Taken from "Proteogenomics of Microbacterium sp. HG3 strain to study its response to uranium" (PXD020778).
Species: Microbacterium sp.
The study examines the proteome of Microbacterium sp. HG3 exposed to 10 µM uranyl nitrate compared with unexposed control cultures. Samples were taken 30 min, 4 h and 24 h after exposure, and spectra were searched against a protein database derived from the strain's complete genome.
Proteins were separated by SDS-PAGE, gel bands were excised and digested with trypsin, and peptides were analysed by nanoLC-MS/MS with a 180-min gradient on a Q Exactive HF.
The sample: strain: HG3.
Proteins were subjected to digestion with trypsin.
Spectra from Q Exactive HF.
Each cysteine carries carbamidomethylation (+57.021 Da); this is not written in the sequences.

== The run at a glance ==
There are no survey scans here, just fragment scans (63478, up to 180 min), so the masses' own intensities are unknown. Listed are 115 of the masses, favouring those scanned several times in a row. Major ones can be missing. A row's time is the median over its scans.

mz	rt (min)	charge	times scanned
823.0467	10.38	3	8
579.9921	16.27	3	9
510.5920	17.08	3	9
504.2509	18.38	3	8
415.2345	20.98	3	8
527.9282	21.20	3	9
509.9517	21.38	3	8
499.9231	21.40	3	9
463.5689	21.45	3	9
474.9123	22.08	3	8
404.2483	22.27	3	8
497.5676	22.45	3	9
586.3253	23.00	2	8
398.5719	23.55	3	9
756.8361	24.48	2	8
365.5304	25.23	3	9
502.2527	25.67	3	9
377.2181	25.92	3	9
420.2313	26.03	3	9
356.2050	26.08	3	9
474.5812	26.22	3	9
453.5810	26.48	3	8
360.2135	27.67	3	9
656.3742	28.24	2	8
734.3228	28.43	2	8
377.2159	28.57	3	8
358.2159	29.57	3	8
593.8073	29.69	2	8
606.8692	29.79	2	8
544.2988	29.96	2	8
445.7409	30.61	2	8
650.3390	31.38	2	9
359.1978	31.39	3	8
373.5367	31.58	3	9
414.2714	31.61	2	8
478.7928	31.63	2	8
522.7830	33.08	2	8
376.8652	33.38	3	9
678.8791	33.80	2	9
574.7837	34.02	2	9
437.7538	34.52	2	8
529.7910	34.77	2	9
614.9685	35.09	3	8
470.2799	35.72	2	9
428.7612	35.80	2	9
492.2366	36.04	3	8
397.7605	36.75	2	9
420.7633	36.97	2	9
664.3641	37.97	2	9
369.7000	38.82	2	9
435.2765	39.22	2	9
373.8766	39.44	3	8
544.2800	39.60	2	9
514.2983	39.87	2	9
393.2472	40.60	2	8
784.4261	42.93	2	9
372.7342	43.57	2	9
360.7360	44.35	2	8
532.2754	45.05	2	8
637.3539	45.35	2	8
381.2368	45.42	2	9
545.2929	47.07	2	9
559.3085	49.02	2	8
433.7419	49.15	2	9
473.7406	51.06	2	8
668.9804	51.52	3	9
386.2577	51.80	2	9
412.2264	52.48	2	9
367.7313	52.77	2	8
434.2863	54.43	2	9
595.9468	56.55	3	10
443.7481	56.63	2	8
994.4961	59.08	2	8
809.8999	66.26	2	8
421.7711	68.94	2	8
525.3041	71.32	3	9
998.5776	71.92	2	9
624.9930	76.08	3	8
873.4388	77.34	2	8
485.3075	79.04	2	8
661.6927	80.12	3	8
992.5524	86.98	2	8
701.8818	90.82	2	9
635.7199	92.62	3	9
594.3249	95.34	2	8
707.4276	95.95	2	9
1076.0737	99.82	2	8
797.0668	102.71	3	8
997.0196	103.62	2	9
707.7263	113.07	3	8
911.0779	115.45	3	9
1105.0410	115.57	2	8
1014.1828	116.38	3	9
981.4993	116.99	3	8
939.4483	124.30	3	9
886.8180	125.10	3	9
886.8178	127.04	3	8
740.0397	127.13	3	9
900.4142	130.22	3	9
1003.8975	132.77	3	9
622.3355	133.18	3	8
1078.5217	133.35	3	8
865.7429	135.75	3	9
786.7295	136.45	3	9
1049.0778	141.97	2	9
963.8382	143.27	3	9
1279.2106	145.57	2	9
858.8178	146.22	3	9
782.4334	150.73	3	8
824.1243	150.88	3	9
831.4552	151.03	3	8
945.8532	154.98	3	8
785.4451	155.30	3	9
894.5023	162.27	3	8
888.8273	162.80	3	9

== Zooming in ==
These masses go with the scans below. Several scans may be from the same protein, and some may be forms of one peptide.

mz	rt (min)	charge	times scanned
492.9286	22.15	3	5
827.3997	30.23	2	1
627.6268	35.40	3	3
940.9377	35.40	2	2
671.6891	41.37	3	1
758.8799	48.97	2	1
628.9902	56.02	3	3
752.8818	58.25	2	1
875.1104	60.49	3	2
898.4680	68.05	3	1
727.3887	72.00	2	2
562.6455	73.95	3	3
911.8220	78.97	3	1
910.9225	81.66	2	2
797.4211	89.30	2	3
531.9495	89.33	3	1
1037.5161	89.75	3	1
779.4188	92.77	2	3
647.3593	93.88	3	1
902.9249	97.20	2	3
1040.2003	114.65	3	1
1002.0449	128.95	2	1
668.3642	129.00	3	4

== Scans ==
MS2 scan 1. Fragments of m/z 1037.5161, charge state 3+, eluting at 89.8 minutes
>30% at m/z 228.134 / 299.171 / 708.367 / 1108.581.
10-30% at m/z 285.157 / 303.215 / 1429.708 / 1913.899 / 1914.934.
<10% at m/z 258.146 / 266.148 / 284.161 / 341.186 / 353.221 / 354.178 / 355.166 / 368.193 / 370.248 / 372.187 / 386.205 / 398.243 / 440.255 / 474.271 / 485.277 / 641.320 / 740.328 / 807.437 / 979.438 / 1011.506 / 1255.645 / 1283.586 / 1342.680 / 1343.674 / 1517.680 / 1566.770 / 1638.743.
Candidates, best first: no reliable match
A peptide near this m/z would explain some peaks: INAVSPSVLEDAPSYHSSFPGFVPVSSYR (3+), giving b2 228.13, b3 299.17, b4 398.24, y6 708.37, y7 807.44, y10 1108.58, y11 1255.65, y12 1342.68, y13 1429.71, y14 1566.77

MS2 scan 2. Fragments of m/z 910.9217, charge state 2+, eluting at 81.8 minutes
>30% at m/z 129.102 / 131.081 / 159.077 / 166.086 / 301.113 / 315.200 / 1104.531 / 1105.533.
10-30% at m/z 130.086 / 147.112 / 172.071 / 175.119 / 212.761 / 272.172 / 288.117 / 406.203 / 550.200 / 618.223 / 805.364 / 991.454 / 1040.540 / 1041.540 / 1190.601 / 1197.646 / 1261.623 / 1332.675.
Candidates, best first:
1) SAESDAGVLWM[Oxidation]LDDPAK (fairly confident)
Source protein: Tryptophan--tRNA ligase (trpS, A0AAJ5VDB3, Microbacterium maritypicum)
Matched peaks:
147.11  y1
315.20  y3
805.36  y7
991.45  y8
1104.53  y9
159.08  b2
288.12  b3
618.22  b7
129.10  y1-H2O
130.09  y1-NH3
1040.54  y9-CH4SO
131.08  a2
1041.54  y9-CH4SO isotope

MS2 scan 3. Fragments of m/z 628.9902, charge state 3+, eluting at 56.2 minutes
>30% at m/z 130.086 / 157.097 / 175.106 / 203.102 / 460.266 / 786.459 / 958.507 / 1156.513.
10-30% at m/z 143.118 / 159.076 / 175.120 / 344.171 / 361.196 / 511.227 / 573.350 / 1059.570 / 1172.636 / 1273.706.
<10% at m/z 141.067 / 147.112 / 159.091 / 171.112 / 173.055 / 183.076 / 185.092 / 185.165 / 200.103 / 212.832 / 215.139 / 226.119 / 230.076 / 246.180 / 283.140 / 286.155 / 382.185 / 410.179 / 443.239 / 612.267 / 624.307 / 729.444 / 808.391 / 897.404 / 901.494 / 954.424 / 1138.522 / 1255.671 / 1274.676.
Candidates, best first:
1) TTSNAHTLTGDGVGIVWR (confident)
Source protein: Succinate dehydrogenase flavoprotein subunit (sdhA, A0A4Y4B7Z2, Microbacterium maritypicum)
Matched peaks:
175.12  y1
361.20  y2
460.27  y3
573.35  y4
729.44  y6
786.46  y7
901.49  y8
958.51  y9
1059.57  y10
1172.64  y11
1273.71  y12
203.10  b2
612.27  b6
1156.51  b12
344.17  y2-NH3
443.24  y3-NH3
1255.67  y12-H2O
185.09  b2-H2O
808.39  b8-H2O
1138.52  b12-H2O
175.11  a2
141.07  TG-H2O internal
143.12  GI-CO internal
157.10  GV internal
159.08  TG internal
171.11  GI internal
173.06  GD internal
215.14  TL internal
230.08  GDG internal
286.16  VW internal
410.18  SNAH internal
159.09  immonium W

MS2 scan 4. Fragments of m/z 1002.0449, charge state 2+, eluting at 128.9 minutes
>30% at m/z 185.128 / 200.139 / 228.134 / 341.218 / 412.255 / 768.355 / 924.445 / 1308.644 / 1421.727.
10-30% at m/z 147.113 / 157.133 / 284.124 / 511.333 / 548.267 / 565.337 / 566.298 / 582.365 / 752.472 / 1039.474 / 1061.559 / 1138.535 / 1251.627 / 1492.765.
Candidates, best first:
1) NLIAVAIGIVDGVGYGENTK (confident)
Source protein: Glycerol-3-phosphate dehydrogenase [NAD(P)+] (gpsA, A0AAJ5SL08, Microbacterium maritypicum)
Matched peaks:
147.11  y1
548.27  y5
768.36  y7
924.45  y9
1039.47  y10
1138.54  y11
1251.63  y12
1308.64  y13
1421.73  y14
1492.77  y15
228.13  b2
341.22  b3
412.26  b4
582.37  b6
752.47  b8
565.34  b6-NH3
200.14  a2
157.13  IA-CO internal
185.13  IA internal

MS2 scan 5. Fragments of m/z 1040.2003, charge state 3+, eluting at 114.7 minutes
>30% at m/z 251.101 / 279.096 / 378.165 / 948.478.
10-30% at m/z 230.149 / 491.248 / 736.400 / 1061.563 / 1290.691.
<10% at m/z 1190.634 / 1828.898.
Candidates, best first:
1) DYVLLDCTHLGAEVLETKLPDITEFAR (fairly confident)
Source protein: Succinate dehydrogenase flavoprotein subunit (sdhA, A0A4Y4B7Z2, Microbacterium maritypicum)
Matched peaks:
736.40  y6
948.48  y8
1061.56  y9
1290.69  y11
279.10  b2
378.17  b3
491.25  b4
1828.90  b16
251.10  a2
230.15  TK internal

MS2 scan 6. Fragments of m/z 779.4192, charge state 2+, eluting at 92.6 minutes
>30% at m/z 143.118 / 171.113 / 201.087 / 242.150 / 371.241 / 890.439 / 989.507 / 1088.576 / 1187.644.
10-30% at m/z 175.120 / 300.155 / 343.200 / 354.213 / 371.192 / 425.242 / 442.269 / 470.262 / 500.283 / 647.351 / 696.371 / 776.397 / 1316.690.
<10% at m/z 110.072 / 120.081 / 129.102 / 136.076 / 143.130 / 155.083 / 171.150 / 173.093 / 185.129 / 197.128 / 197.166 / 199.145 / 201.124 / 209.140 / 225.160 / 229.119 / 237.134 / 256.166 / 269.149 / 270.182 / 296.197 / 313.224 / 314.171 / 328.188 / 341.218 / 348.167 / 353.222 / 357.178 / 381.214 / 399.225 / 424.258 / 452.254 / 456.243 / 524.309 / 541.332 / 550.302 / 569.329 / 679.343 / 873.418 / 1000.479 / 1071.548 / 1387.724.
Candidates, best first:
1) GLAEVVVNEFEPVR (confident)
Source protein: Tryptophan--tRNA ligase (trpS, A0AAJ5VDB3, Microbacterium maritypicum)
Matched peaks:
175.12  y1
371.24  y3
500.28  y4
647.35  y5
776.40  y6
890.44  y7
989.51  y8
1088.58  y9
1187.64  y10
1316.69  y11
1387.72  y12
171.11  b2
242.15  b3
371.19  b4
470.26  b5
569.33  b6
354.21  y3-NH3
873.42  y7-NH3
1071.55  y9-NH3
452.25  b5-H2O
143.12  a2
343.20  a4
442.27  a5
541.33  a6
171.15  VV-CO internal
173.09  AE-CO internal
185.13  LA internal
197.13  PV internal
199.15  VV internal
201.09  AE internal
201.12  EV-CO internal
229.12  EV internal
300.16  AEV internal
314.17  LAE internal
328.19  EVV internal
399.23  AEVV internal
120.08  immonium F

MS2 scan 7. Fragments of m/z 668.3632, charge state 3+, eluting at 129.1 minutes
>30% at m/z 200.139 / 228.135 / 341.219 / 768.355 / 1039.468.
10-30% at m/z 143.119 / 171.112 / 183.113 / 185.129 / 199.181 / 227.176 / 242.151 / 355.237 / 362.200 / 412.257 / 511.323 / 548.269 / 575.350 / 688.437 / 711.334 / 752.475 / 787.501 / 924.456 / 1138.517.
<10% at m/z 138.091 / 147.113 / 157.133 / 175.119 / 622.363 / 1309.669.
The same neutral mass as scan 4, in a different charge state and at about the same time. The peaks in common include scan 4's b3, b4, b8, y1, y5, y7, y9 and y10.
Candidates, best first:
1) NLIAVAIGIVDGVGYGENTK (confident)
Source protein: Glycerol-3-phosphate dehydrogenase [NAD(P)+] (gpsA, A0AAJ5SL08, Microbacterium maritypicum)
Matched peaks:
147.11  y1
362.20  y3
548.27  y5
711.33  y6
768.36  y7
924.46  y9
1039.47  y10
228.14  b2
341.22  b3
412.26  b4
511.32  b5
752.48  b8
200.14  a2
143.12  AV-CO internal
157.13  IA-CO internal
171.11  AV internal
185.13  IA internal
199.18  LI-CO internal
227.18  LI internal
242.15  AVA internal
355.24  IAVA internal

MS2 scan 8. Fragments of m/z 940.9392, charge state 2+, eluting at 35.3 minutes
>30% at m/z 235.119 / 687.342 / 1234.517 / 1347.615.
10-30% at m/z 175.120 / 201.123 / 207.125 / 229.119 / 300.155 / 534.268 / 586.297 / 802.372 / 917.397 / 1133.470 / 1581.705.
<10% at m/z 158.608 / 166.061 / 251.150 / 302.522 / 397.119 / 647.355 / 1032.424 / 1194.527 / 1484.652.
Candidates, best first:
1) DIAPHLTTDDDTPQGER (confident)
Source protein: Glycerol-3-phosphate dehydrogenase [NAD(P)+] (gpsA, A0AAJ5SL08, Microbacterium maritypicum)
Matched peaks:
175.12  y1
586.30  y5
687.34  y6
802.37  y7
917.40  y8
1032.42  y9
1133.47  y10
1234.52  y11
1347.62  y12
1484.65  y13
1581.71  y14
229.12  b2
300.16  b3
534.27  b5
647.36  b6
1194.53  b11
201.12  a2
207.13  PH-CO internal
235.12  PH internal
251.15  HL internal

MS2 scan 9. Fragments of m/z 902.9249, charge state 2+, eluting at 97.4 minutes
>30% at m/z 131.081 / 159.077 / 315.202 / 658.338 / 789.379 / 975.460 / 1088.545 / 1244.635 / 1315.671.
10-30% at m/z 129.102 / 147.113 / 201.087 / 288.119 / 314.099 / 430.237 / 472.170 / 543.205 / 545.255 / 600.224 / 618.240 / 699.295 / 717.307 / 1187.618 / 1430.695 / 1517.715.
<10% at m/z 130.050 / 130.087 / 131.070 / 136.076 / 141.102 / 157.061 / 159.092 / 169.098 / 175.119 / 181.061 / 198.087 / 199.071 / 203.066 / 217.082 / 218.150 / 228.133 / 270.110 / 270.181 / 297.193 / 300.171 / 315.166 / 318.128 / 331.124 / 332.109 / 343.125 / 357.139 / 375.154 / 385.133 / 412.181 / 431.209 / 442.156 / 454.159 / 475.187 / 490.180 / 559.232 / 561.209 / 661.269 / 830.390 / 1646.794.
Compared with scan 2, the neutral mass is about 15.99 Da lighter. Recurring here: scan 2's b2, b3, y1 and y3. Shifted by that mass: scan 2's y7 to 789.38, y8 to 975.46, y9 to 1088.55.
Candidates, best first:
1) SAESDAGVLWMLDDPAK (confident)
Source protein: Tryptophan--tRNA ligase (trpS, A0AAJ5VDB3, Microbacterium maritypicum)
Matched peaks:
147.11  y1
218.15  y2
315.20  y3
430.24  y4
545.26  y5
658.34  y6
789.38  y7
975.46  y8
1088.55  y9
1187.62  y10
1244.64  y11
1315.67  y12
1430.70  y13
1517.72  y14
1646.79  y15
159.08  b2
288.12  b3
375.15  b4
490.18  b5
561.21  b6
618.24  b7
717.31  b8
830.39  b9
129.10  y1-H2O
130.09  y1-NH3
297.19  y3-H2O
270.11  b3-H2O
357.14  b4-H2O
472.17  b5-H2O
543.21  b6-H2O
600.22  b7-H2O
699.30  b8-H2O
131.08  a2
141.10  PA-CO internal
169.10  PA internal
199.07  ES-H2O internal
201.09  AE internal
203.07  SD internal
217.08  ES internal
228.13  AGV internal
270.18  GVL internal
300.17  LW internal
314.10  ESD-H2O internal
318.13  WM internal
331.12  SDAG internal
332.11  ESD internal
431.21  LWM internal
475.19  MLDD internal
159.09  immonium W

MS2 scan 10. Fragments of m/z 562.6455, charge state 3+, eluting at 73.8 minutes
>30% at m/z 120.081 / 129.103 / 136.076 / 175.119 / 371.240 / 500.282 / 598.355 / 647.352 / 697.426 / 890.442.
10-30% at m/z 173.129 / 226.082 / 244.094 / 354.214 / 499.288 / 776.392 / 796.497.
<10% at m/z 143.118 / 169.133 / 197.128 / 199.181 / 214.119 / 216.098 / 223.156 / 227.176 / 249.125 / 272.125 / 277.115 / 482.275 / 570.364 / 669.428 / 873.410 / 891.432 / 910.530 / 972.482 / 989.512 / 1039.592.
Against scan 6, this peptide measures about 128.09 Da heavier. Shared peaks include that scan's y1, y3, y4, y5, y6, y7 and y8. Shifted by that mass: that scan's b4 to 499.29 (b5 here), b5 to 598.36 (b6 here), b6 to 697.43 (b7 here).
Candidates, best first:
1) KGLAEVVVNEFEPVR (confident)
Source protein: Tryptophan--tRNA ligase (trpS, A0AAJ5VDB3, Microbacterium maritypicum)
Matched peaks:
175.12  y1
371.24  y3
500.28  y4
647.35  y5
776.39  y6
890.44  y7
989.51  y8
499.29  b5
598.36  b6
697.43  b7
796.50  b8
910.53  b9
1039.59  b10
354.21  y3-NH3
482.28  y4-H2O
873.41  y7-NH3
972.48  y8-NH3
570.36  a6
669.43  a7
169.13  PV-CO internal
197.13  PV internal
214.12  VN internal
216.10  NE-CO internal
226.08  NE-H2O internal
244.09  NE internal
120.08  immonium F

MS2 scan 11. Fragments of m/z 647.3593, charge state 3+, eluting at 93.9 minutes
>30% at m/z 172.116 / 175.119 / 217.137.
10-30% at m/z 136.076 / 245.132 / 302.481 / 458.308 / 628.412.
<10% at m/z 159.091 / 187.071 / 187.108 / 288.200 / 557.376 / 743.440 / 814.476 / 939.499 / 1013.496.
Candidates, best first:
1) MIEPLRADSLADAVAVLR (confident)
Matched peaks:
175.12  y1
288.20  y2
458.31  y4
557.38  y5
628.41  y6
743.44  y7
814.48  y8
245.13  b2
1013.50  b9
217.14  a2
187.07  AD internal

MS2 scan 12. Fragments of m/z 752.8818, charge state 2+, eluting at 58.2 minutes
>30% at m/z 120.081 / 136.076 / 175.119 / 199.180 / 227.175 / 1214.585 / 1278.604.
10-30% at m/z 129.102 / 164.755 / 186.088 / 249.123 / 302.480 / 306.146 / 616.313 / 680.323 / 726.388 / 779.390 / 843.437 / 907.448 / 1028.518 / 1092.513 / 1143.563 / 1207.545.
Candidates, best first:
1) ILADGGAQVTM[Oxidation]WAR (confident)
Source protein: Glycerol-3-phosphate dehydrogenase [NAD(P)+] (gpsA, A0AAJ5SL08, Microbacterium maritypicum)
Matched peaks:
175.12  y1
680.32  y5
779.39  y6
907.45  y7
1092.51  y10
1207.55  y11
1278.60  y12
227.18  b2
726.39  b8
1143.56  y11-CH4SO
199.18  a2
186.09  GGA internal

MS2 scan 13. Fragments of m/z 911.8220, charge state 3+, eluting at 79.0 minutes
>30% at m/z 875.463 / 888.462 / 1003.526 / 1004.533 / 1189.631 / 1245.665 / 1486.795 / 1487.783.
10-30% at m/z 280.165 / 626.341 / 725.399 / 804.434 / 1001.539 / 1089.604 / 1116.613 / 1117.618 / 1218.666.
Candidates, best first:
1) RTAAQYIAAGIEPSLSTLYVQSHVR with an M+2 precursor (fairly confident)
Source protein: Tryptophan--tRNA ligase (trpS, A0AAJ5VDB3, Microbacterium maritypicum)
Matched peaks:
626.34  y5
725.40  y6
888.46  y7
1001.54  y8
1189.63  y10
1486.80  y13
804.43  b7
875.46  b8
1003.53  b10
1116.61  b11
1245.67  b12
1004.53  b10 isotope
1117.62  b11 isotope

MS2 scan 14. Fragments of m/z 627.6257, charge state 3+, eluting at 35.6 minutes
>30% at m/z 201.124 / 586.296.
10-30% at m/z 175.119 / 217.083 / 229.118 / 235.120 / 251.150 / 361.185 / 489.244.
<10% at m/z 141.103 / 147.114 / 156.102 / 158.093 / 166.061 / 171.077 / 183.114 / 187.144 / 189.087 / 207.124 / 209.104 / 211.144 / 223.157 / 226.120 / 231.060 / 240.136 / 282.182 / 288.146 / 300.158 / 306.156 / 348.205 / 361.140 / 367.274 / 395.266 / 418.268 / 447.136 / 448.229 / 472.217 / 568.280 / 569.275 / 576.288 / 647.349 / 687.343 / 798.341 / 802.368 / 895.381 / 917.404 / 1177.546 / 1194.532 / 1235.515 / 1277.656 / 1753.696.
Same neutral mass as scan 8, in a different charge state and at about the same time. The peaks in common include scan 8's b3, b6, b11, y1, y5, y6, y7 and y8.
Candidates, best first:
1) DIAPHLTTDDDTPQGER (confident)
Source protein: Glycerol-3-phosphate dehydrogenase [NAD(P)+] (gpsA, A0AAJ5SL08, Microbacterium maritypicum)
Matched peaks:
175.12  y1
361.19  y3
489.24  y4
586.30  y5
687.34  y6
802.37  y7
917.40  y8
229.12  b2
300.16  b3
647.35  b6
1194.53  b11
158.09  y1-NH3
472.22  y4-NH3
568.28  y5-H2O
569.28  y5-NH3
201.12  a2
189.09  TD-CO internal
207.12  PH-CO internal
217.08  TD internal
223.16  HL-CO internal
226.12  PQ internal
231.06  DD internal
235.12  PH internal
251.15  HL internal
282.18  IAP internal
306.16  APH internal
348.21  PHL internal
447.14  TDDD internal

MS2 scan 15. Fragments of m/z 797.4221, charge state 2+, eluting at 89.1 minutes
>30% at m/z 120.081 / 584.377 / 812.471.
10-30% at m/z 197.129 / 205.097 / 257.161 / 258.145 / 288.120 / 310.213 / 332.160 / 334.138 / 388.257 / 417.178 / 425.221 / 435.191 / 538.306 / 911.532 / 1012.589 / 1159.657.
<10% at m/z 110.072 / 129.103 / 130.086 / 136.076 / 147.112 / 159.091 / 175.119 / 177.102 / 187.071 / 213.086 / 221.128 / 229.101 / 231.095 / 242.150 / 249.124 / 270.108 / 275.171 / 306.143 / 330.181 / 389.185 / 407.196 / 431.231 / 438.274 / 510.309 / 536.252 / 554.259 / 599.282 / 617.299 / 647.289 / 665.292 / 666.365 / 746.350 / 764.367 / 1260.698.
Candidates, best first:
1) FGETFTVPMPVIQK (confident)
Source protein: Tryptophan--tRNA ligase (trpS, A0AAJ5VDB3, Microbacterium maritypicum)
Matched peaks:
147.11  y1
275.17  y2
388.26  y3
584.38  y5
812.47  y7
911.53  y8
1012.59  y9
1159.66  y10
1260.70  y11
205.10  b2
334.14  b3
435.19  b4
129.10  y1-H2O
130.09  y1-NH3
257.16  y2-H2O
258.15  y2-NH3
417.18  b4-H2O
665.29  b6-H2O
764.37  b7-H2O
177.10  a2
306.14  a3
407.20  a4
187.07  GE internal
197.13  VP internal
221.13  TF-CO internal
229.10  PM internal
242.15  IQ internal
249.12  TF internal
270.11  GET-H2O internal
288.12  GET internal
310.21  PVI internal
425.22  VPMP internal
438.27  PVIQ internal
538.31  PMPVI internal
666.37  PMPVIQ internal
120.08  immonium F

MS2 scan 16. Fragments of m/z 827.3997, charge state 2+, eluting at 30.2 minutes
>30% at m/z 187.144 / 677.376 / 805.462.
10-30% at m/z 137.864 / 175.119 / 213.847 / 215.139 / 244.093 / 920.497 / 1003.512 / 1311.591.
Candidates, best first:
1) TLQDEM[Oxidation]DKGAQVFR (fairly confident)
Source protein: Succinate dehydrogenase flavoprotein subunit (sdhA, A0A4Y4B7Z2, Microbacterium maritypicum)
Matched peaks:
175.12  y1
677.38  y6
805.46  y7
920.50  y8
1311.59  y11
215.14  b2
187.14  a2
244.09  QD internal

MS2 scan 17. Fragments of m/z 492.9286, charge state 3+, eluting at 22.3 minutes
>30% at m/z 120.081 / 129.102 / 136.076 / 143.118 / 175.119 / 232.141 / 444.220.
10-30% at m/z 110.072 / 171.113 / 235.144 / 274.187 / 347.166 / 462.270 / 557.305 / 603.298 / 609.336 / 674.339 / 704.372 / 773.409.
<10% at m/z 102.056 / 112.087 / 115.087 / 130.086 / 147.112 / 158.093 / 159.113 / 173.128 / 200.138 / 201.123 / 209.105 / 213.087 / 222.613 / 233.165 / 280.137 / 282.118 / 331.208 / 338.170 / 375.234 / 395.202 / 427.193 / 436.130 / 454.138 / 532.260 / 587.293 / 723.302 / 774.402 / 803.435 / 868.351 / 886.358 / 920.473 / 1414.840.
Candidates, best first:
1) VSHAHAAVFLPDGR (confident)
Matched peaks:
175.12  y1
232.14  y2
347.17  y3
444.22  y4
222.61  y4++
557.31  y5
704.37  y6
803.44  y7
395.20  b4
532.26  b5
603.30  b6
674.34  b7
773.41  b8
920.47  b9
158.09  y1-NH3
427.19  y4-NH3
159.11  a2
143.12  AV-CO internal
171.11  AV internal
209.11  HA internal
213.09  PD internal
110.07  immonium H
112.09  immonium R-NH3
120.08  immonium F

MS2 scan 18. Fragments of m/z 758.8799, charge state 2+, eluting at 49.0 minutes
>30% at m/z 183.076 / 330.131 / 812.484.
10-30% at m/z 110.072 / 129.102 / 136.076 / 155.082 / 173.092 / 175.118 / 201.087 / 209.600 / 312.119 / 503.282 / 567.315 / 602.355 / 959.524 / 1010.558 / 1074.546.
Candidates, best first:
1) EAEIDM[Oxidation]PIVEQVK (confident)
Source protein: Glycerol-3-phosphate dehydrogenase [NAD(P)+] (gpsA, A0AAJ5SL08, Microbacterium maritypicum)
Matched peaks:
503.28  y4
602.36  y5
812.48  y7
959.52  y8
1074.55  y9
201.09  b2
330.13  b3
129.10  y1-H2O
1010.56  y9-CH4SO
183.08  b2-H2O
312.12  b3-H2O
173.09  a2
567.32  PIVEQ internal

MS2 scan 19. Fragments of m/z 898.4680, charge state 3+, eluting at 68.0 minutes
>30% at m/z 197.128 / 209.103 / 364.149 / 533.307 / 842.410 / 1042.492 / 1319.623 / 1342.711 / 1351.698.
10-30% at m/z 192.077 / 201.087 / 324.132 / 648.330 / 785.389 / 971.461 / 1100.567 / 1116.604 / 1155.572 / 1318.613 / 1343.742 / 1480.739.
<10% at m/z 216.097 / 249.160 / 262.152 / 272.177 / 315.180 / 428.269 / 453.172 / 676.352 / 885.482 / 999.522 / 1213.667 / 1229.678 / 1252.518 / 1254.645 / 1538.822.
Candidates, best first:
1) KWLETAGVNTLEPVIAEGHDGTISR (confident)
Matched peaks:
262.15  y2
533.31  y5
648.33  y6
785.39  y7
842.41  y8
971.46  y9
1042.49  y10
1155.57  y11
1254.65  y12
1351.70  y13
676.35  y13++
1480.74  y14
315.18  b2
428.27  b3
885.48  b8
999.52  b9
1100.57  b10
1213.67  b11
1342.71  b12
1538.82  b14
197.13  PV internal
201.09  AE internal
216.10  NT internal
Further peaks fit a co-eluting peptide: AHDEANSAGIGDLVLINETRPLSATK (3+), giving b2 209.10, b3 324.13, b4 453.17, y10 1116.60, y11 1229.68

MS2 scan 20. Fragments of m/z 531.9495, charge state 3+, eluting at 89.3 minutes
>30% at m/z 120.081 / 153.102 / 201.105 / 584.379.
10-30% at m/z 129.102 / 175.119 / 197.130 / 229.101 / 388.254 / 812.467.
Same neutral mass as scan 15, at another charge and at about the same time. The peaks in common include scan 15's y3, y5 and y7.
Candidates, best first:
1) FGETFTVPMPVIQK (tentative)
Source protein: Tryptophan--tRNA ligase (trpS, A0AAJ5VDB3, Microbacterium maritypicum), if the peptide is right
Matched peaks:
388.25  y3
584.38  y5
812.47  y7
129.10  y1-H2O
197.13  VP internal
201.11  PM-CO internal
229.10  PM internal
120.08  immonium F

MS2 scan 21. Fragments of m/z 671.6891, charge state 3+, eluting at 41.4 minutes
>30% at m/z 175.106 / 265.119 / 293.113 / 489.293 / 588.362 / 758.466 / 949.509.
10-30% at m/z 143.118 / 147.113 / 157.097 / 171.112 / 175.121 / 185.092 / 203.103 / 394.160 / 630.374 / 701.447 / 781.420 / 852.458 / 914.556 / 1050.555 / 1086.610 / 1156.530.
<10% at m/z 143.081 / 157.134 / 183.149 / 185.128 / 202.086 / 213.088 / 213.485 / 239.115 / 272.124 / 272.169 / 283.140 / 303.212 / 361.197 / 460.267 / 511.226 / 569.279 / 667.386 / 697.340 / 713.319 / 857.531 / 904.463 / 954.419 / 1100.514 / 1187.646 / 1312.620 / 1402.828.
Compared with scan 3, the neutral mass is about 128.10 Da heavier. Recurring here: scan 3's b2 and b12. Moved by the same mass: that scan's y1 to 303.21 (y2 here), y2 to 489.29 (y3 here), y3 to 588.36 (y4 here), y4 to 701.45 (y5 here), y6 to 857.53 (y7 here).
Candidates, best first:
1) TTSNAHTLTGDGVGIVWRK (confident)
Source protein: Succinate dehydrogenase flavoprotein subunit (sdhA, A0A4Y4B7Z2, Microbacterium maritypicum)
Matched peaks:
147.11  y1
303.21  y2
489.29  y3
588.36  y4
701.45  y5
758.47  y6
857.53  y7
914.56  y8
1086.61  y10
1187.65  y11
203.10  b2
713.32  b7
1156.53  b12
1312.62  b14
185.09  b2-H2O
272.12  b3-H2O
175.11  a2
143.12  GI-CO internal
157.10  GV internal
171.11  GI internal
239.12  HT internal

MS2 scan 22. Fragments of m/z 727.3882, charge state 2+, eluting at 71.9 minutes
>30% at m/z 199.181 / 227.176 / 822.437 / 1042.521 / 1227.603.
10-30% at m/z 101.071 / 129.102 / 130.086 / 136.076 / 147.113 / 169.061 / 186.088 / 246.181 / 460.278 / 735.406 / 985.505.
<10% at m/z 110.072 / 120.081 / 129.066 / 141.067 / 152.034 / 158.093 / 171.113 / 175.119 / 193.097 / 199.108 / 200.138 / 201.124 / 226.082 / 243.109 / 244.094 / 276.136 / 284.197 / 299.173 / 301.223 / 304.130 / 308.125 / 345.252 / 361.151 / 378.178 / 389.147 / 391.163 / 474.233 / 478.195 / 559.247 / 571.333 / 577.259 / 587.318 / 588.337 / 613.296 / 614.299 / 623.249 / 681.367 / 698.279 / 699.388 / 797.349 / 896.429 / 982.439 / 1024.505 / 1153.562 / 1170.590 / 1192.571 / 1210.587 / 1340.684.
Candidates, best first:
1) LLGQGYSFQDVVK (confident)
Source protein: Glycerol-3-phosphate dehydrogenase [NAD(P)+] (gpsA, A0AAJ5SL08, Microbacterium maritypicum)
Matched peaks:
147.11  y1
246.18  y2
345.25  y3
460.28  y4
588.34  y5
735.41  y6
822.44  y7
985.51  y8
1042.52  y9
1170.59  y10
1227.60  y11
614.30  y11++
1340.68  y12
227.18  b2
284.20  b3
129.10  y1-H2O
130.09  y1-NH3
1024.51  y9-H2O
1153.56  y10-NH3
1210.59  y11-NH3
199.18  a2
158.09  GQ-CO internal
171.11  LG internal
186.09  GQ internal
243.11  GQG internal
244.09  QD internal
276.14  FQ internal
299.17  LGQ internal
308.13  GYS internal
391.16  FQD internal
478.20  SFQD internal
101.07  immonium Q
120.08  immonium F
136.08  immonium Y

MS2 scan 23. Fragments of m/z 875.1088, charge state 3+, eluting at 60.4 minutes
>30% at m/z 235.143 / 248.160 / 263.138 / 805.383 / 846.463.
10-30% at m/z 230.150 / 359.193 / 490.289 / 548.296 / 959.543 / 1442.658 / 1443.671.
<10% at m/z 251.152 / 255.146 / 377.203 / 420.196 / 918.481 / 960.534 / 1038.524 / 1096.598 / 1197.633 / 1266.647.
Candidates, best first:
1) GAGPHKDYVLLDCTHLGAEVLETK (fairly confident)
Source protein: Succinate dehydrogenase flavoprotein subunit (sdhA, A0A4Y4B7Z2, Microbacterium maritypicum)
Matched peaks:
248.16  y2
377.20  y3
490.29  y4
846.46  y8
959.54  y9
1096.60  y10
1197.63  y11
420.20  b5
548.30  b6
1038.52  b10
1266.65  b12
230.15  y2-H2O
359.19  y3-H2O
235.14  YV-CO internal
251.15  HL internal
263.14  YV internal

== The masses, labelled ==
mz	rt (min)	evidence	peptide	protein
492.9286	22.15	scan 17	VSHAHAAVFLPDGR	-
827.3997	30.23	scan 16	TLQDEM[Oxidation]DKGAQVFR	sdhA
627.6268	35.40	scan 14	DIAPHLTTDDDTPQGER	gpsA
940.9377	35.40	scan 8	DIAPHLTTDDDTPQGER	gpsA
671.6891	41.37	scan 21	TTSNAHTLTGDGVGIVWRK	sdhA
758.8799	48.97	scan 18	EAEIDM[Oxidation]PIVEQVK	gpsA
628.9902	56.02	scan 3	TTSNAHTLTGDGVGIVWR	sdhA
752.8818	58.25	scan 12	ILADGGAQVTM[Oxidation]WAR	gpsA
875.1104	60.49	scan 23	GAGPHKDYVLLDCTHLGAEVLETK	sdhA
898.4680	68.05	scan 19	KWLETAGVNTLEPVIAEGHDGTISR	-
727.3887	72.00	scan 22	LLGQGYSFQDVVK	gpsA
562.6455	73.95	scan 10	KGLAEVVVNEFEPVR	trpS
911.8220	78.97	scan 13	RTAAQYIAAGIEPSLSTLYVQSHVR with an M+2 precursor	trpS
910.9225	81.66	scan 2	SAESDAGVLWM[Oxidation]LDDPAK	trpS
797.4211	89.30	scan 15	FGETFTVPMPVIQK	trpS
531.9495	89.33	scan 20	FGETFTVPMPVIQK (uncertain)	trpS, if the peptide is right
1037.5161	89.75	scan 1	no label	-
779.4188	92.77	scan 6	GLAEVVVNEFEPVR	trpS
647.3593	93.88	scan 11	MIEPLRADSLADAVAVLR	-
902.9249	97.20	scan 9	SAESDAGVLWMLDDPAK	trpS
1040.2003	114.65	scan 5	DYVLLDCTHLGAEVLETKLPDITEFAR	sdhA
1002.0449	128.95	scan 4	NLIAVAIGIVDGVGYGENTK	gpsA
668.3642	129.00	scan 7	NLIAVAIGIVDGVGYGENTK	gpsA

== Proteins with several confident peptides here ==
- Scans 2, 6, 9, 10, 13 and 15: 5 peptides of Tryptophan--tRNA ligase (trpS, A0AAJ5VDB3, Microbacterium maritypicum). These scans cover residues 63-87, 170-183, 201-217 and 275-289 of its 334 residues. Scan 20 may belong here too.
- Scans 3, 5, 16, 21 and 23: 5 peptides of Succinate dehydrogenase flavoprotein subunit (sdhA, A0A4Y4B7Z2, Microbacterium maritypicum). These scans cover residues 225-243, 316-348 and 470-483 of its 608 residues.
- Scans 4, 7, 8, 12, 14, 18 and 22: 5 peptides of Glycerol-3-phosphate dehydrogenase [NAD(P)+] (gpsA, A0AAJ5SL08, Microbacterium maritypicum). These scans cover residues 28-41, 202-221, 272-284, 305-317 and 328-344 of its 377 residues.